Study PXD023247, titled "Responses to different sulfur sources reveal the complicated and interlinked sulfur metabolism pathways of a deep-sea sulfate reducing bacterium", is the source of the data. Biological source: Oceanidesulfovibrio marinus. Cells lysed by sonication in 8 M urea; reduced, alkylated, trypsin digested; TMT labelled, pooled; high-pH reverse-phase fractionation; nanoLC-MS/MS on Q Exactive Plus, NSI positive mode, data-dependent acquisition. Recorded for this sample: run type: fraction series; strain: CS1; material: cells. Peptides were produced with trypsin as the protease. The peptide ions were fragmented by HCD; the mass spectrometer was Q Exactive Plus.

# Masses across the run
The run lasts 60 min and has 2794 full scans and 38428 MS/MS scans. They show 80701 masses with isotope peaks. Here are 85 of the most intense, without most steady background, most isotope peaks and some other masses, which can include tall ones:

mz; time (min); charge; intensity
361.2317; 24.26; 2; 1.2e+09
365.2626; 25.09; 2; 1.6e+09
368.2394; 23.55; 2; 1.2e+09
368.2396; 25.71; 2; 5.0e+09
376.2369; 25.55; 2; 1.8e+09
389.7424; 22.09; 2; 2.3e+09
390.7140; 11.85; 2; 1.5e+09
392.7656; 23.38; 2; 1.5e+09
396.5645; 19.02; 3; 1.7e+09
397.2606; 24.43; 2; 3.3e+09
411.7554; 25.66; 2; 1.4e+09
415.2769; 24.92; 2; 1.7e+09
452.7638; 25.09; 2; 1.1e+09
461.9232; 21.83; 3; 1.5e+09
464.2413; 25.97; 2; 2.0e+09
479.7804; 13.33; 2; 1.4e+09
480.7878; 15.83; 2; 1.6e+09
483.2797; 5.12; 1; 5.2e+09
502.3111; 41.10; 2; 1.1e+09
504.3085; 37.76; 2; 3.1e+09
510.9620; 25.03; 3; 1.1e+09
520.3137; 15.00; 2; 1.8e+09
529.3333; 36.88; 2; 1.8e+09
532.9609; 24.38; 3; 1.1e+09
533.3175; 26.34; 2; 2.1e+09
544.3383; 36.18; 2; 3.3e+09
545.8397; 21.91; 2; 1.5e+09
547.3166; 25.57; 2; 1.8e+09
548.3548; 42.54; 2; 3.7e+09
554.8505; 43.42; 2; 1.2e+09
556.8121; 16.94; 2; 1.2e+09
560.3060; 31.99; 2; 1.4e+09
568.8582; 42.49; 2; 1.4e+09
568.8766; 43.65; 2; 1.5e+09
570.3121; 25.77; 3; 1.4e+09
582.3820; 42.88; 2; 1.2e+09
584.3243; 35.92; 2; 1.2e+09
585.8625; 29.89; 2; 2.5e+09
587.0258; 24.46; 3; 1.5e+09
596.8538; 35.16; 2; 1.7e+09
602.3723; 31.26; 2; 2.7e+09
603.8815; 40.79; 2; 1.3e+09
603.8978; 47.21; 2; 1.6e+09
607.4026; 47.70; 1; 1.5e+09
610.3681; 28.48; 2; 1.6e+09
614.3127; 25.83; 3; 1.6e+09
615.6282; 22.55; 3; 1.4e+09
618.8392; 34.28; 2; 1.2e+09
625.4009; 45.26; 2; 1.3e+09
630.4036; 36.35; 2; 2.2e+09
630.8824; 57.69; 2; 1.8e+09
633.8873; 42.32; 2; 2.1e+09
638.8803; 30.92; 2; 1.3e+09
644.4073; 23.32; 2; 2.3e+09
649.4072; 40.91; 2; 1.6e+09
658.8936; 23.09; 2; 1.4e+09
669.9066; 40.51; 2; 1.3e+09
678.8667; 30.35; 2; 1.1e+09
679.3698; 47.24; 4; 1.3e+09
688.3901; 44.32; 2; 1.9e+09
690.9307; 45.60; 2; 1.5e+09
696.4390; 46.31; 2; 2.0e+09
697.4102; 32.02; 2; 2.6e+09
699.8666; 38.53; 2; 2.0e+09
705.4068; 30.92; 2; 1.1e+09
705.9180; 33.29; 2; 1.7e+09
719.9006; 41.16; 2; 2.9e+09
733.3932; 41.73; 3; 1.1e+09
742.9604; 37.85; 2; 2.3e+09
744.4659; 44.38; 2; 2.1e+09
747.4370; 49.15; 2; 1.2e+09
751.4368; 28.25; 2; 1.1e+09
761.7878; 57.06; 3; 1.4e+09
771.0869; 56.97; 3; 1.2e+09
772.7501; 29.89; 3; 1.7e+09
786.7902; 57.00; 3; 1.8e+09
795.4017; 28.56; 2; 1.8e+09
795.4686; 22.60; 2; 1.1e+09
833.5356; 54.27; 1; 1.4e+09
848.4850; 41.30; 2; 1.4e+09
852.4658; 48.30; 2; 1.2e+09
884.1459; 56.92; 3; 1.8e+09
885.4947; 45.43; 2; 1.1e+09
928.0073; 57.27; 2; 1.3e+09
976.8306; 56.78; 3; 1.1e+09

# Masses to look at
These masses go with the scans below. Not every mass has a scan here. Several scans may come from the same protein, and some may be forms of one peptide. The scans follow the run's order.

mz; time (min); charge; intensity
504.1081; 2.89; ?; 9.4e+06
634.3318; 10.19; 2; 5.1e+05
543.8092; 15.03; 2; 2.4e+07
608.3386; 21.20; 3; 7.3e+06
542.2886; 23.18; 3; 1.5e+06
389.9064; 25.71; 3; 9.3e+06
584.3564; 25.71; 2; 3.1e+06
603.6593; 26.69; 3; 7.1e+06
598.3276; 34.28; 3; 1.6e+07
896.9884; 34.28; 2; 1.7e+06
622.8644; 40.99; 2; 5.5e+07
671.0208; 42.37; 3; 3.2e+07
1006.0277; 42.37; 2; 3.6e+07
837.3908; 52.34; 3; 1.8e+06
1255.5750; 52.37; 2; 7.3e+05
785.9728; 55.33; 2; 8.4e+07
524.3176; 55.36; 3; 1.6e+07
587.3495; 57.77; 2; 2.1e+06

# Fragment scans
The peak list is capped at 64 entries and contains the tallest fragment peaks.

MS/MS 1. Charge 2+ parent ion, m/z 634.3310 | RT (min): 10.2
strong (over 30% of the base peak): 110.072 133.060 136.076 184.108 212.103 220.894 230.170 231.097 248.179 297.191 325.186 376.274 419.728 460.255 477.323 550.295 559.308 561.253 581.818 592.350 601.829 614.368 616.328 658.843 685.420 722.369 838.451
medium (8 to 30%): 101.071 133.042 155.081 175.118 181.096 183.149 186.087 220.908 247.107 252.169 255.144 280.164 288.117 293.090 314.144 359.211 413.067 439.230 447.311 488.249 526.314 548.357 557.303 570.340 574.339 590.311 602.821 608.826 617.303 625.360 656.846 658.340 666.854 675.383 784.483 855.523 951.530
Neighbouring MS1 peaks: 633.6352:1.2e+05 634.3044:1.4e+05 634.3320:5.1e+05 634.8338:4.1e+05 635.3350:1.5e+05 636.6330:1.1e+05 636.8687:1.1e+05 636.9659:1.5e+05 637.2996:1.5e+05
Ions assigned: none
Rank 1: no reliable match

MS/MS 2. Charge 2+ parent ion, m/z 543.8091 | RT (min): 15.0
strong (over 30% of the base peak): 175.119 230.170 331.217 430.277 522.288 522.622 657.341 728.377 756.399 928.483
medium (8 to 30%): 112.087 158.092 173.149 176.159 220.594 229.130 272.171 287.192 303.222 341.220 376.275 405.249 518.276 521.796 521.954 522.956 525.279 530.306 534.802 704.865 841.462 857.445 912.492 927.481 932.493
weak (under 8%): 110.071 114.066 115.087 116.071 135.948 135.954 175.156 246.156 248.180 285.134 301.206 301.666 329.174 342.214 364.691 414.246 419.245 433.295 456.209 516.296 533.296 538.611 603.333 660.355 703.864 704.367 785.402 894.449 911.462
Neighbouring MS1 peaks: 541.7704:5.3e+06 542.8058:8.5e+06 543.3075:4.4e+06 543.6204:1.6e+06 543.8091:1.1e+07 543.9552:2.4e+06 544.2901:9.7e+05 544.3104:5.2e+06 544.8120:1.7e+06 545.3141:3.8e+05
Ions assigned:
175.119 y1+
246.156 y2+
430.277 y4+
756.399 y7+
331.217 b1+
657.341 b4+
728.377 b5+
841.462 b6+
912.492 b7+
158.092 y1-NH3+
229.130 y2-NH3+
342.214 y3-NH3+
303.222 a1+
534.802 parent-H2O++
112.087 imm R-NH3
230.170 whole tag
Rank 1: (+229.16)-TPNDALAR (75%)
Protein: histidine kinase (E8L03_01610, A0ABX6ND74), if the peptide is right

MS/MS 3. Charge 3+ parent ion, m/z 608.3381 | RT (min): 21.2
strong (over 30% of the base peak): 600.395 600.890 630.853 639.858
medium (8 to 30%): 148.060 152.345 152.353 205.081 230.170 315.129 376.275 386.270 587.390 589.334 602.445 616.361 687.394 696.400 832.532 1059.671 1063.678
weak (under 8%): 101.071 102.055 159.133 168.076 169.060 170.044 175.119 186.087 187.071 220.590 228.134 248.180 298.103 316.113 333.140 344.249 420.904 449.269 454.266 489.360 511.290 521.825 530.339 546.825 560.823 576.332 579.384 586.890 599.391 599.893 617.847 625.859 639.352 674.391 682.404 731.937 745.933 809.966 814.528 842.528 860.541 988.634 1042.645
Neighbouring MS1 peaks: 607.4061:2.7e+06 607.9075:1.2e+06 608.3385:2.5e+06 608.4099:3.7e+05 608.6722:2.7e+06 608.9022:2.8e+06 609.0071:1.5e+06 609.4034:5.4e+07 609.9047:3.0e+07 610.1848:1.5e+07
Ions assigned:
148.060 y1+
205.081 y2+
333.140 y3+
386.270 b1+
454.266 b6++
511.290 b7++
560.823 b8++
589.334 b9++
639.858 b10++
696.400 b11++
745.933 b12++
809.966 b13++
187.071 y2-H2O+
315.129 y3-H2O+
316.113 y3-NH3+
630.853 b10-H2O++
687.394 b11-H2O++
101.071 imm Q
102.055 imm E
230.170 whole tag
Rank 1: (+229.16)-RVVHGENVGTLVQGE (99%)
Protein: Uridylate kinase (pyrH, A0ABX6NEZ3)

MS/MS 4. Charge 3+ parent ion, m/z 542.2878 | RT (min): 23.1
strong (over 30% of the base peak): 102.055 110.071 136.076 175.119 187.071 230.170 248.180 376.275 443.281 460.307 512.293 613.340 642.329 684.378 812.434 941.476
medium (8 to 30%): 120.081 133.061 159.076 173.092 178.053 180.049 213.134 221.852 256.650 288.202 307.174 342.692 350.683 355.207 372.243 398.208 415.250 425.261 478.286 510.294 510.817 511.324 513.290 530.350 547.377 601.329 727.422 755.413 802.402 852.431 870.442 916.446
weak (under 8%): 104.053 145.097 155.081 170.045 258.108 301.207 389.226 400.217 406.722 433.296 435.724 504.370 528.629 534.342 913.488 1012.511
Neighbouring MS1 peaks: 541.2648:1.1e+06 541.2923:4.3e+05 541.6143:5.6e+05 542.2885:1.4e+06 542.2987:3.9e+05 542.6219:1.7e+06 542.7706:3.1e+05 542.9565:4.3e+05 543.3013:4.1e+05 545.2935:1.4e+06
Ions assigned:
175.119 y1+
288.202 y2+
425.261 y3+
213.134 y3++
512.293 y4+
256.650 y4++
613.340 y5+
307.174 y5++
684.378 y6+
342.692 y6++
870.442 y8+
435.724 y8++
513.290 b3+
642.329 b4+
755.413 b5+
812.434 b6+
941.476 b7+
1012.511 b8+
398.208 y7-H2O++
852.431 y8-H2O+
727.422 a5+
145.097 internal AT-CO
155.081 internal AT-H2O
159.076 internal GE-CO
173.092 internal AT
187.071 internal GE
258.108 internal GEA
102.055 imm E
110.071 imm H
230.170 whole tag
Rank 1: (+229.16)-Q(-17.03)ATELGEATSHLR (70%)
Protein: histidine kinase (E8L03_01610, A0ABX6ND74), if the peptide is right

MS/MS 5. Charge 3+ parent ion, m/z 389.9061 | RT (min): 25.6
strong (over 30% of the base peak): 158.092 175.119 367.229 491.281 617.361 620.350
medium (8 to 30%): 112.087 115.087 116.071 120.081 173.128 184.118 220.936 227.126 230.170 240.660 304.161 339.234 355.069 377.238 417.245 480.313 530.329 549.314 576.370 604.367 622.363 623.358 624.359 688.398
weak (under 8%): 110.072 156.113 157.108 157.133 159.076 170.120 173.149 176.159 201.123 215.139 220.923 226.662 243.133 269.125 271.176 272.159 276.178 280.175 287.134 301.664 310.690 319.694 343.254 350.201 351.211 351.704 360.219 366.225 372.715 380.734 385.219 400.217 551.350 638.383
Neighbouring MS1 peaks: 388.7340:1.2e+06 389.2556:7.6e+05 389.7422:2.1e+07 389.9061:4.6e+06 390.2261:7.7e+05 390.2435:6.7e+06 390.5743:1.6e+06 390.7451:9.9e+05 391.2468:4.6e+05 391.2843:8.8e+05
Ions assigned:
175.119 y1+
304.161 y2+
417.245 y3+
530.329 y4+
617.361 y5+
688.398 y6+
367.229 b1+
184.118 b1++
480.313 b2+
240.660 b2++
551.350 b3+
276.178 b3++
638.383 b4+
319.694 b4++
157.108 y1-H2O+
158.092 y1-NH3+
287.134 y2-NH3+
400.217 y3-NH3+
310.690 b4-H2O++
339.234 a1+
159.076 internal AS
173.128 internal SL-CO
201.123 internal SL
215.139 internal IE-CO
243.133 internal IE
272.159 internal LAS
110.072 imm H
112.087 imm R-NH3
230.170 whole tag
Rank 1: (+229.16)-HLASLIER (99%)
Protein: 4Fe-4S ferredoxin (E8L03_19825, A0ABX6NKB0)

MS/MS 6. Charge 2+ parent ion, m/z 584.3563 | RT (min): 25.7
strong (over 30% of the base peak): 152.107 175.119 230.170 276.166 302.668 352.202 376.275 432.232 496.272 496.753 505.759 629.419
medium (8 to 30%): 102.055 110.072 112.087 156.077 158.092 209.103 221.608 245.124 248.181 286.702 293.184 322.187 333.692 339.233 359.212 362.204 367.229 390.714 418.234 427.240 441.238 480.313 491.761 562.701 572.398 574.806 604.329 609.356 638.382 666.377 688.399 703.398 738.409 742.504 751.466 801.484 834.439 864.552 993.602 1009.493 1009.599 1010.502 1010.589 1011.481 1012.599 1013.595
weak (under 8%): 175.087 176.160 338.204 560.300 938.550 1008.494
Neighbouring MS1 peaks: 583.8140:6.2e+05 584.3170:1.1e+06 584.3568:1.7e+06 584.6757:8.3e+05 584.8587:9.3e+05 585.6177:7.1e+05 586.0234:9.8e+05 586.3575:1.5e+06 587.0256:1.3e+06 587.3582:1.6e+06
Same neutral mass as scan 5, in a different charge state and at about the same time. Shared peaks include scan 5's b1+, b2+, b4+, y1+ and y6+.
Ions assigned:
175.119 y1+
688.399 y6+
801.484 y7+
367.229 b1+
480.313 b2+
638.382 b4+
751.466 b5+
864.552 b6+
993.602 b7+
158.092 y1-NH3+
339.233 a1+
102.055 imm E
110.072 imm H
112.087 imm R-NH3
230.170 whole tag
Rank 1: (+229.16)-HLASLIER (99%)
Protein: 4Fe-4S ferredoxin (E8L03_19825, A0ABX6NKB0)

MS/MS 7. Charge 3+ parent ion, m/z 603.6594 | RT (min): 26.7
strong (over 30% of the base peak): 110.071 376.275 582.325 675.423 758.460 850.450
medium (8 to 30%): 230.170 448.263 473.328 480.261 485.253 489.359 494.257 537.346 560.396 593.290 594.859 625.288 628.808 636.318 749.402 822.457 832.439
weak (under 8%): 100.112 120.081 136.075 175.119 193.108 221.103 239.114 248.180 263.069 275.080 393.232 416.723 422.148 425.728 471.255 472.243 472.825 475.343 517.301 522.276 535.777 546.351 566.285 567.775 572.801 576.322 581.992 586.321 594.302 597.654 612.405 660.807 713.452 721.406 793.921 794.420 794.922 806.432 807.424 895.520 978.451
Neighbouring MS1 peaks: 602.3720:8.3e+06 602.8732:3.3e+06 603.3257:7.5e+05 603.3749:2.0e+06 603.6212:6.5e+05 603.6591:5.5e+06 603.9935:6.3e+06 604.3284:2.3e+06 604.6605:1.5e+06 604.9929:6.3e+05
Ions assigned:
376.275 y1+
489.359 y2+
560.396 y3+
675.423 y4+
822.457 y5+
480.261 y6++
393.232 b1+
522.276 b2+
636.318 b3+
749.402 b4+
850.450 b5+
494.257 b6++
567.775 b7++
625.288 b8++
660.807 b9++
758.460 y5-CH4SO+
895.520 y6-CH4SO+
448.263 y6-CH4SO++
471.255 y6-H2O++
832.439 b5-H2O+
485.253 b6-H2O++
721.406 a4+
582.325 parent-CH4SO+++
597.654 parent-H2O+++
221.103 internal TH-H2O
239.114 internal TH
263.069 internal M(+15.99)D
110.071 imm H
136.075 imm Y
230.170 whole tag
Rank 1: (+229.16)-YENLTHM(+15.99)DALK(+229.16) (99%)
Protein: Uridylate kinase (pyrH, A0ABX6NEZ3)

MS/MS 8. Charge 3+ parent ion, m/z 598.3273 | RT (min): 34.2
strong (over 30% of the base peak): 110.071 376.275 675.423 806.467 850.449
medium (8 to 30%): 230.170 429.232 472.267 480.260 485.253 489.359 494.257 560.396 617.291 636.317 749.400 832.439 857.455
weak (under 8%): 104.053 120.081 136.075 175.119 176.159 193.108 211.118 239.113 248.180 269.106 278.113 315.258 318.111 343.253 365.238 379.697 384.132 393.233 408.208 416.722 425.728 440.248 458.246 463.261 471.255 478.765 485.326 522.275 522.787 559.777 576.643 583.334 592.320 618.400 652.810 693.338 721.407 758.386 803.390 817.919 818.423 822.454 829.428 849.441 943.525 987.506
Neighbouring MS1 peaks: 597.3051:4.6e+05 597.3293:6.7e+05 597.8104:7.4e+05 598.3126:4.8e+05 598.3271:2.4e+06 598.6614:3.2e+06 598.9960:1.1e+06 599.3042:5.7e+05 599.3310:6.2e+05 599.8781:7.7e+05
Compared with scan 7, this peptide measures about 16.00 Da lighter. Shared peaks include that scan's b3+, b4+, b5+, b6++, y1+, y2+, y3+ and y4+. Moved by the same mass, divided by the ion's charge: scan 7's b7++ to 559.777, b8++ to 617.291, b9++ to 652.810, y5+ to 806.467, y6++ to 472.267.
Ions assigned:
376.275 y1+
489.359 y2+
560.396 y3+
675.423 y4+
806.467 y5+
943.525 y6+
472.267 y6++
522.787 y7++
393.233 b1+
522.275 b2+
636.317 b3+
749.400 b4+
850.449 b5+
987.506 b6+
494.257 b6++
559.777 b7++
617.291 b8++
652.810 b9++
463.261 y6-H2O++
832.439 b5-H2O+
485.253 b6-H2O++
365.238 a1+
721.407 a4+
822.454 a5+
592.320 parent-H2O+++
211.118 internal TH-CO
239.113 internal TH
269.106 internal HM
318.111 internal MDA
384.132 internal HMD
104.053 imm M
110.071 imm H
136.075 imm Y
230.170 whole tag
Rank 1: (+229.16)-YENLTHMDALK(+229.16) (99%)
Protein: Uridylate kinase (pyrH, A0ABX6NEZ3)

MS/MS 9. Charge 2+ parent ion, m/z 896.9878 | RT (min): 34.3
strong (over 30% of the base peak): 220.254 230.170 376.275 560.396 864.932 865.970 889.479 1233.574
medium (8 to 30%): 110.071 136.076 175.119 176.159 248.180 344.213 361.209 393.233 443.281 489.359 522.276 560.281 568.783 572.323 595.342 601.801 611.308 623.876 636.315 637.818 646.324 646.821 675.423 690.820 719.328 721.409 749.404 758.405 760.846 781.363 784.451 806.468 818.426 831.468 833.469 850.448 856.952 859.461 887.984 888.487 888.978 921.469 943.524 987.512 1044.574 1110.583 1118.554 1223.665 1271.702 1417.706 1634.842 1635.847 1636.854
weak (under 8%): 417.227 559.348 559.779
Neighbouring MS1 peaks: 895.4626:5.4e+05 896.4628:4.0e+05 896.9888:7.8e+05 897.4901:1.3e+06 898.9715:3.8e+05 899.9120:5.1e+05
Same neutral mass as scan 8, in a different charge state and at about the same time. Recurring here: that scan's b6+, b7++, y1+, y2+, y3+, y4+, y5+ and y6+.
Ions assigned:
376.275 y1+
489.359 y2+
560.396 y3+
675.423 y4+
806.468 y5+
943.524 y6+
1044.574 y7+
1271.702 y9+
393.233 b1+
522.276 b2+
636.315 b3+
749.404 b4+
850.448 b5+
987.512 b6+
1118.554 b7+
559.779 b7++
1233.574 b8+
1417.706 b10+
721.409 a4+
887.984 parent-H2O++
888.487 parent-NH3++
110.071 imm H
136.076 imm Y
230.170 whole tag
Rank 1: (+229.16)-YENLTHMDALK(+229.16) (99%)
Protein: Uridylate kinase (pyrH, A0ABX6NEZ3)

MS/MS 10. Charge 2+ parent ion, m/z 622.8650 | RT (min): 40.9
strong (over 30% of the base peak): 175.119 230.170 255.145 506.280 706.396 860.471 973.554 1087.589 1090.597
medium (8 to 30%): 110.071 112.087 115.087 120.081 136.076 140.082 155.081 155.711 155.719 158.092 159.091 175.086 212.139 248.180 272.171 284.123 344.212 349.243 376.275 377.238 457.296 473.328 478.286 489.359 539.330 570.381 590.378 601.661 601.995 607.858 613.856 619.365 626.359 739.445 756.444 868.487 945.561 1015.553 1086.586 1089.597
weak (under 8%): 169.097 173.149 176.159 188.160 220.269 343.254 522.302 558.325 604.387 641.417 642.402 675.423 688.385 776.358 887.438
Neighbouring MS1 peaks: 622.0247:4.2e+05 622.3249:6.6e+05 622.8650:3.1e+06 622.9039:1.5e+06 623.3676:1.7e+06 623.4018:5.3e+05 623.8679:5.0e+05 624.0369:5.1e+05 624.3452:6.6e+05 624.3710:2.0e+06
Ions assigned:
175.119 y1+
272.171 y2+
539.330 y5+
626.359 y6+
739.445 y7+
868.487 y8+
377.238 b1+
506.280 b2+
619.365 b3+
706.396 b4+
860.471 b6+
973.554 b7+
158.092 y1-NH3+
255.145 y2-NH3+
522.302 y5-NH3+
688.385 b4-H2O+
349.243 a1+
478.286 a2+
945.561 a7+
613.856 parent-H2O++
155.081 internal PG
112.087 imm R-NH3
120.081 imm F
230.170 whole tag
Rank 1: (+229.16)-FELSPGLPR (99%)
Protein: histidine kinase (E8L03_01610, A0ABX6ND74)

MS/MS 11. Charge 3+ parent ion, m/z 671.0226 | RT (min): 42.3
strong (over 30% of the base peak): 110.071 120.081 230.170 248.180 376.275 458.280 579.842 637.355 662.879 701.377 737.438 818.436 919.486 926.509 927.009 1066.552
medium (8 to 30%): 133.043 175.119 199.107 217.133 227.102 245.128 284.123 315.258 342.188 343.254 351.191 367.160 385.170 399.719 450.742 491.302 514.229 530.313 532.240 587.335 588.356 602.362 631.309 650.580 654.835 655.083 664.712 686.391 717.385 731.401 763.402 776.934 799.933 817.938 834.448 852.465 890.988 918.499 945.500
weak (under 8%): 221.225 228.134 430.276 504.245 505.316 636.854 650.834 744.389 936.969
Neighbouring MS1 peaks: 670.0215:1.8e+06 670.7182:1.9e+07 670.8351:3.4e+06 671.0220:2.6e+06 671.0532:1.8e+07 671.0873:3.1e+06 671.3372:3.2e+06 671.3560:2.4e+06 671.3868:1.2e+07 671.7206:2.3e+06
Ions assigned:
175.119 y1+
430.276 y4+
602.362 y6+
717.385 y7+
818.436 y8+
919.486 y9+
1066.552 y10+
530.313 b4+
587.335 b5+
701.377 b6+
945.500 b8+
120.081 imm F
230.170 whole tag
Rank 1: (+229.16)-AAGTGNPFFTTDTAAALR (99%)
Protein: Uridylate kinase (pyrH, A0ABX6NEZ3)

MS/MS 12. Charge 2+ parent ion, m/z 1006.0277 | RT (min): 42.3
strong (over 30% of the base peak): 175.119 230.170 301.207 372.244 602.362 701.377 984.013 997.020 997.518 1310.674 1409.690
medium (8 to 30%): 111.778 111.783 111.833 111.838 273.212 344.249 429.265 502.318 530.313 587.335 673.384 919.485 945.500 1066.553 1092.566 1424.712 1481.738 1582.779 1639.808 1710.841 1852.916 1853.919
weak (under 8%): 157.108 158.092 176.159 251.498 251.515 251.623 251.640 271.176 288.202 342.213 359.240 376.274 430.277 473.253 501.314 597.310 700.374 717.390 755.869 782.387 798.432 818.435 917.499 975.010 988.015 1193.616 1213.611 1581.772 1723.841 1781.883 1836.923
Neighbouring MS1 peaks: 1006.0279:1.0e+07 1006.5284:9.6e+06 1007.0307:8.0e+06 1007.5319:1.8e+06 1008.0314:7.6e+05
Same neutral mass as scan 11, at another charge and at about the same time. The peaks in common include that scan's b8+, y1+, y4+, y6+, y7+, y8+, y9+ and y10+.
Ions assigned:
175.119 y1+
288.202 y2+
359.240 y3+
430.277 y4+
501.314 y5+
602.362 y6+
717.390 y7+
818.435 y8+
919.485 y9+
1066.553 y10+
1213.611 y11+
1310.674 y12+
1424.712 y13+
1481.738 y14+
1582.779 y15+
1639.808 y16+
1710.841 y17+
301.207 b1+
372.244 b2+
429.265 b3+
530.313 b4+
587.335 b5+
701.377 b6+
798.432 b7+
945.500 b8+
1092.566 b9+
1193.616 b10+
1409.690 b12+
1581.772 b14+
1723.841 b16+
1836.923 b17+
157.108 y1-H2O+
158.092 y1-NH3+
271.176 y2-NH3+
342.213 y3-NH3+
273.212 a1+
344.249 a2+
502.318 a4+
673.384 a6+
917.499 a8+
997.020 parent-H2O++
997.518 parent-NH3++
230.170 whole tag
Rank 1: (+229.16)-AAGTGNPFFTTDTAAALR (99%)
Protein: Uridylate kinase (pyrH, A0ABX6NEZ3)

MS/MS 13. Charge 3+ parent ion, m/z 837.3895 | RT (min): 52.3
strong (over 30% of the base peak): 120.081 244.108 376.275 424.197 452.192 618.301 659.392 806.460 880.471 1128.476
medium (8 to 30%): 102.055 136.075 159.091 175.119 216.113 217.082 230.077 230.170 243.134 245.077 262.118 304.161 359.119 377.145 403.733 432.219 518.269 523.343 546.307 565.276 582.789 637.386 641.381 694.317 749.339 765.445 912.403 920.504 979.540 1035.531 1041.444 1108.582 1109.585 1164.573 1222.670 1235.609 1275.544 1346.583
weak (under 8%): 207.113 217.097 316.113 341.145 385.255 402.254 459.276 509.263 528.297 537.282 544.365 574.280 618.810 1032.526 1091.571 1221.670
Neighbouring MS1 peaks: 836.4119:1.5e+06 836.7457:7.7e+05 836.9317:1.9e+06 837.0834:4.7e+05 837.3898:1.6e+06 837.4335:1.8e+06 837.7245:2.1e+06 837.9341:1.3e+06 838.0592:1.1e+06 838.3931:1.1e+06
Ions assigned:
175.119 y1+
304.161 y2+
432.219 y3+
618.301 y4+
749.339 y5+
912.403 y6+
1041.444 y7+
1128.476 y8+
1275.544 y9+
1346.583 y10+
402.254 b2+
459.276 b3+
546.307 b4+
659.392 b5+
806.460 b6+
920.504 b7+
1035.531 b8+
1164.573 b9+
1235.609 b10+
528.297 b4-H2O+
641.381 b5-H2O+
217.082 internal SE
230.077 internal ND
245.077 internal DE
262.118 internal FN
316.113 internal DEA
359.119 internal NDE
377.145 internal FND
102.055 imm E
120.081 imm F
136.075 imm Y
159.091 imm W
230.170 whole tag
Rank 1: (+229.16)-TAGSLFNDEAFSEYMWQER (99%)
Protein: histidine kinase (E8L03_01610, A0ABX6ND74)

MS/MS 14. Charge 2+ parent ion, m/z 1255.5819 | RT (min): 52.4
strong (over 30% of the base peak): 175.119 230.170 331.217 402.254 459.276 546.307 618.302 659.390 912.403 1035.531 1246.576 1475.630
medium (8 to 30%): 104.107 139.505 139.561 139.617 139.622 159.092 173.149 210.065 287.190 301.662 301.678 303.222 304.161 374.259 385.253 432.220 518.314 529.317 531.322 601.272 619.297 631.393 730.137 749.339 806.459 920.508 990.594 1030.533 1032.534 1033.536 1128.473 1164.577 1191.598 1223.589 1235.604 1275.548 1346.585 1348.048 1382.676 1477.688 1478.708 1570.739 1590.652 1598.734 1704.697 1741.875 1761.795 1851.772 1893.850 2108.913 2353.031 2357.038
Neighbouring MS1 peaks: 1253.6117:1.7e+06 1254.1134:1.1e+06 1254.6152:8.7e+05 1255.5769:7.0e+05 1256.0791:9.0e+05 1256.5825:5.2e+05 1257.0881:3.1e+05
The same neutral mass as scan 13, in a different charge state and at about the same time. Shared peaks include that scan's y2+, y3+, y4+, y5+, y6+, y8+, y9+ and y10+.
Ions assigned:
175.119 y1+
304.161 y2+
432.220 y3+
618.302 y4+
749.339 y5+
912.403 y6+
1128.473 y8+
1275.548 y9+
1346.585 y10+
1475.630 y11+
1590.652 y12+
1704.697 y13+
1851.772 y14+
2108.913 y17+
331.217 b1+
402.254 b2+
459.276 b3+
546.307 b4+
659.390 b5+
806.459 b6+
920.508 b7+
1035.531 b8+
1164.577 b9+
1235.604 b10+
1382.676 b11+
1598.734 b13+
1761.795 b14+
601.272 y4-NH3+
303.222 a1+
374.259 a2+
518.314 a4+
631.393 a5+
1246.576 parent-H2O++
159.092 imm W
230.170 whole tag
Rank 1: (+229.16)-TAGSLFNDEAFSEYMWQER (99%)
Protein: histidine kinase (E8L03_01610, A0ABX6ND74)

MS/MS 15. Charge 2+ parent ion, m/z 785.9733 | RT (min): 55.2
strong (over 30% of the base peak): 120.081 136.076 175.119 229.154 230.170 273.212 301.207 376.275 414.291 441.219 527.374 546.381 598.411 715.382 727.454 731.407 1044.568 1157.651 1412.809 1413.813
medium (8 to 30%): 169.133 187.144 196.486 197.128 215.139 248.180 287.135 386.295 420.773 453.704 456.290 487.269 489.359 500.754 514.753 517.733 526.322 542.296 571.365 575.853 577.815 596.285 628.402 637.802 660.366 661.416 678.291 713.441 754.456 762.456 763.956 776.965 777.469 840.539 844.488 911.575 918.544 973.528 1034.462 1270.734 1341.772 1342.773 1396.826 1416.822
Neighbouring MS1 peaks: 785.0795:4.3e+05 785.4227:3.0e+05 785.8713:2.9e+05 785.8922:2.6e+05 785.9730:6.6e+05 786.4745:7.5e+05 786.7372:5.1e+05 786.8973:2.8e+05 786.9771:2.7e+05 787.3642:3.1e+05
Ions assigned:
175.119 y1+
660.366 y6+
731.407 y7+
844.488 y8+
973.528 y9+
487.269 y9++
1044.568 y10+
1157.651 y11+
1270.734 y12+
301.207 b1+
414.291 b2+
527.374 b3+
598.411 b4+
727.454 b5+
840.539 b6+
911.575 b7+
1396.826 b12+
287.135 y2-NH3+
273.212 a1+
386.295 a2+
776.965 parent-H2O++
230.170 whole tag
777.469 parent-H2O++ isotope
Rank 1: (+229.16)-ALLAELAGTVVER (99%)
Protein: 4Fe-4S ferredoxin (E8L03_19825, A0ABX6NKB0)

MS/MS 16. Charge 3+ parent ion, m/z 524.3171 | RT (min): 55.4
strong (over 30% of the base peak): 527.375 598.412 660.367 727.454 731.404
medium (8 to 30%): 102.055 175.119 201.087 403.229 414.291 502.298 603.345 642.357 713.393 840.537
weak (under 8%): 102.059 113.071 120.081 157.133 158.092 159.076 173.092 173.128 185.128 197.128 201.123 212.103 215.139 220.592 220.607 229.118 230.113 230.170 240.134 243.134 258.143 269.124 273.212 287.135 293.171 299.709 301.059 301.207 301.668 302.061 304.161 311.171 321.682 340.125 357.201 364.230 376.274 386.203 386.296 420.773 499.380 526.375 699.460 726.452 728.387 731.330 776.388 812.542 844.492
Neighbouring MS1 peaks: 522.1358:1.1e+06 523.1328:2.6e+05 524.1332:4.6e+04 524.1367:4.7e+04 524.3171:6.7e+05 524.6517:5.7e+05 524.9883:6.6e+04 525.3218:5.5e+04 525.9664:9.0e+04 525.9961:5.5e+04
Same neutral mass as scan 15, at another charge and at about the same time. Recurring here: that scan's b3+, b4+, b5+, b6+, y1+, y6+, y7+ and y8+.
Ions assigned:
175.119 y1+
304.161 y2+
403.229 y3+
502.298 y4+
603.345 y5+
660.367 y6+
731.404 y7+
844.492 y8+
301.207 b1+
414.291 b2+
527.375 b3+
598.412 b4+
727.454 b5+
840.537 b6+
158.092 y1-NH3+
287.135 y2-NH3+
386.203 y3-NH3+
293.171 y5-H2O++
642.357 y6-H2O+
321.682 y6-H2O++
713.393 y7-H2O+
357.201 y7-H2O++
273.212 a1+
386.296 a2+
499.380 a3+
699.460 a5+
812.542 a6+
157.133 internal LA-CO
159.076 internal GT
173.092 internal AE-CO
173.128 internal TV-CO
185.128 internal LA
201.087 internal AE
201.123 internal TV
212.103 internal AGT-H2O
215.139 internal EL-CO
229.118 internal VE
230.113 internal AGT
240.134 internal GTV-H2O
243.134 internal EL
258.143 internal GTV
102.055 imm E
230.170 whole tag
Rank 1: (+229.16)-ALLAELAGTVVER (99%)
Protein: 4Fe-4S ferredoxin (E8L03_19825, A0ABX6NKB0)

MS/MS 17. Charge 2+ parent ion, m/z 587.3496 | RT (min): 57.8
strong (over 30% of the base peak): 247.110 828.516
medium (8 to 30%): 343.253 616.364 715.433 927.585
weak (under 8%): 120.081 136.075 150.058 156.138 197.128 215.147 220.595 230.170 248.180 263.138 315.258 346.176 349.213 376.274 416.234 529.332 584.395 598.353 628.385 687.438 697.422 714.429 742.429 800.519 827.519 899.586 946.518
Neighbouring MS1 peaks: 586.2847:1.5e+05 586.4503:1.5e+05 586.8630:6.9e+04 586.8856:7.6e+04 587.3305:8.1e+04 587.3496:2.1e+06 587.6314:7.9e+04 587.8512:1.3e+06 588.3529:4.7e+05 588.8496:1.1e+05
Ions assigned:
150.058 y1+
247.110 y2+
346.176 y3+
343.253 b1+
529.332 b2+
616.364 b3+
715.433 b4+
828.516 b5+
927.585 b6+
598.353 b3-H2O+
697.422 b4-H2O+
315.258 a1+
687.438 a4+
800.519 a5+
899.586 a6+
197.128 internal VP
230.170 whole tag
Rank 1: (+229.16)-LWSVLVPM (99%)
Protein: histidine kinase (E8L03_01610, A0ABX6ND74)

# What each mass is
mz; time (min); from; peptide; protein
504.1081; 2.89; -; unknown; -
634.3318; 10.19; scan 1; unknown; -
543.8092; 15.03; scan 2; (+229.16)-TPNDALAR (uncertain); histidine kinase (A0ABX6ND74), if the peptide is right
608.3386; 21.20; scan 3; (+229.16)-RVVHGENVGTLVQGE; pyrH
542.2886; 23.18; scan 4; (+229.16)-Q(-17.03)ATELGEATSHLR (uncertain); histidine kinase (A0ABX6ND74), if the peptide is right
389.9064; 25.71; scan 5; (+229.16)-HLASLIER; 4Fe-4S ferredoxin (A0ABX6NKB0)
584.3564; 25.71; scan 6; (+229.16)-HLASLIER; 4Fe-4S ferredoxin (A0ABX6NKB0)
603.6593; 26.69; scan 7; (+229.16)-YENLTHM(+15.99)DALK(+229.16); pyrH
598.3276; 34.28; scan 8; (+229.16)-YENLTHMDALK(+229.16); pyrH
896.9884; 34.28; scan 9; (+229.16)-YENLTHMDALK(+229.16); pyrH
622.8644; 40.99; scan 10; (+229.16)-FELSPGLPR; histidine kinase (A0ABX6ND74)
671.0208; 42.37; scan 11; (+229.16)-AAGTGNPFFTTDTAAALR; pyrH
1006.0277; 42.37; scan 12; (+229.16)-AAGTGNPFFTTDTAAALR; pyrH
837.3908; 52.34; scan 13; (+229.16)-TAGSLFNDEAFSEYMWQER; histidine kinase (A0ABX6ND74)
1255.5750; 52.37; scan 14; (+229.16)-TAGSLFNDEAFSEYMWQER; histidine kinase (A0ABX6ND74)
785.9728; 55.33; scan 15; (+229.16)-ALLAELAGTVVER; 4Fe-4S ferredoxin (A0ABX6NKB0)
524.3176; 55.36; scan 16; (+229.16)-ALLAELAGTVVER; 4Fe-4S ferredoxin (A0ABX6NKB0)
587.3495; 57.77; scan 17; (+229.16)-LWSVLVPM; histidine kinase (A0ABX6ND74)

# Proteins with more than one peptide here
- Scans 3, 7, 8, 9, 11 and 12: 3 peptides of Uridylate kinase (pyrH, A0ABX6NEZ3). These scans cover residues 132-149, 181-191 and 225-239 of its 239 residues.
- Scans 5, 6, 15 and 16: 2 peptides of 4Fe-4S ferredoxin (E8L03_19825, A0ABX6NKB0). These scans cover residues 144-156 and 256-263 of its 273 residues.
- Scans 10, 13, 14 and 17: 3 peptides of histidine kinase (E8L03_01610, A0ABX6ND74). These scans cover residues 490-508, 644-651 and 1208-1216 of its 1483 residues. Scans 2 and 4 may belong here too.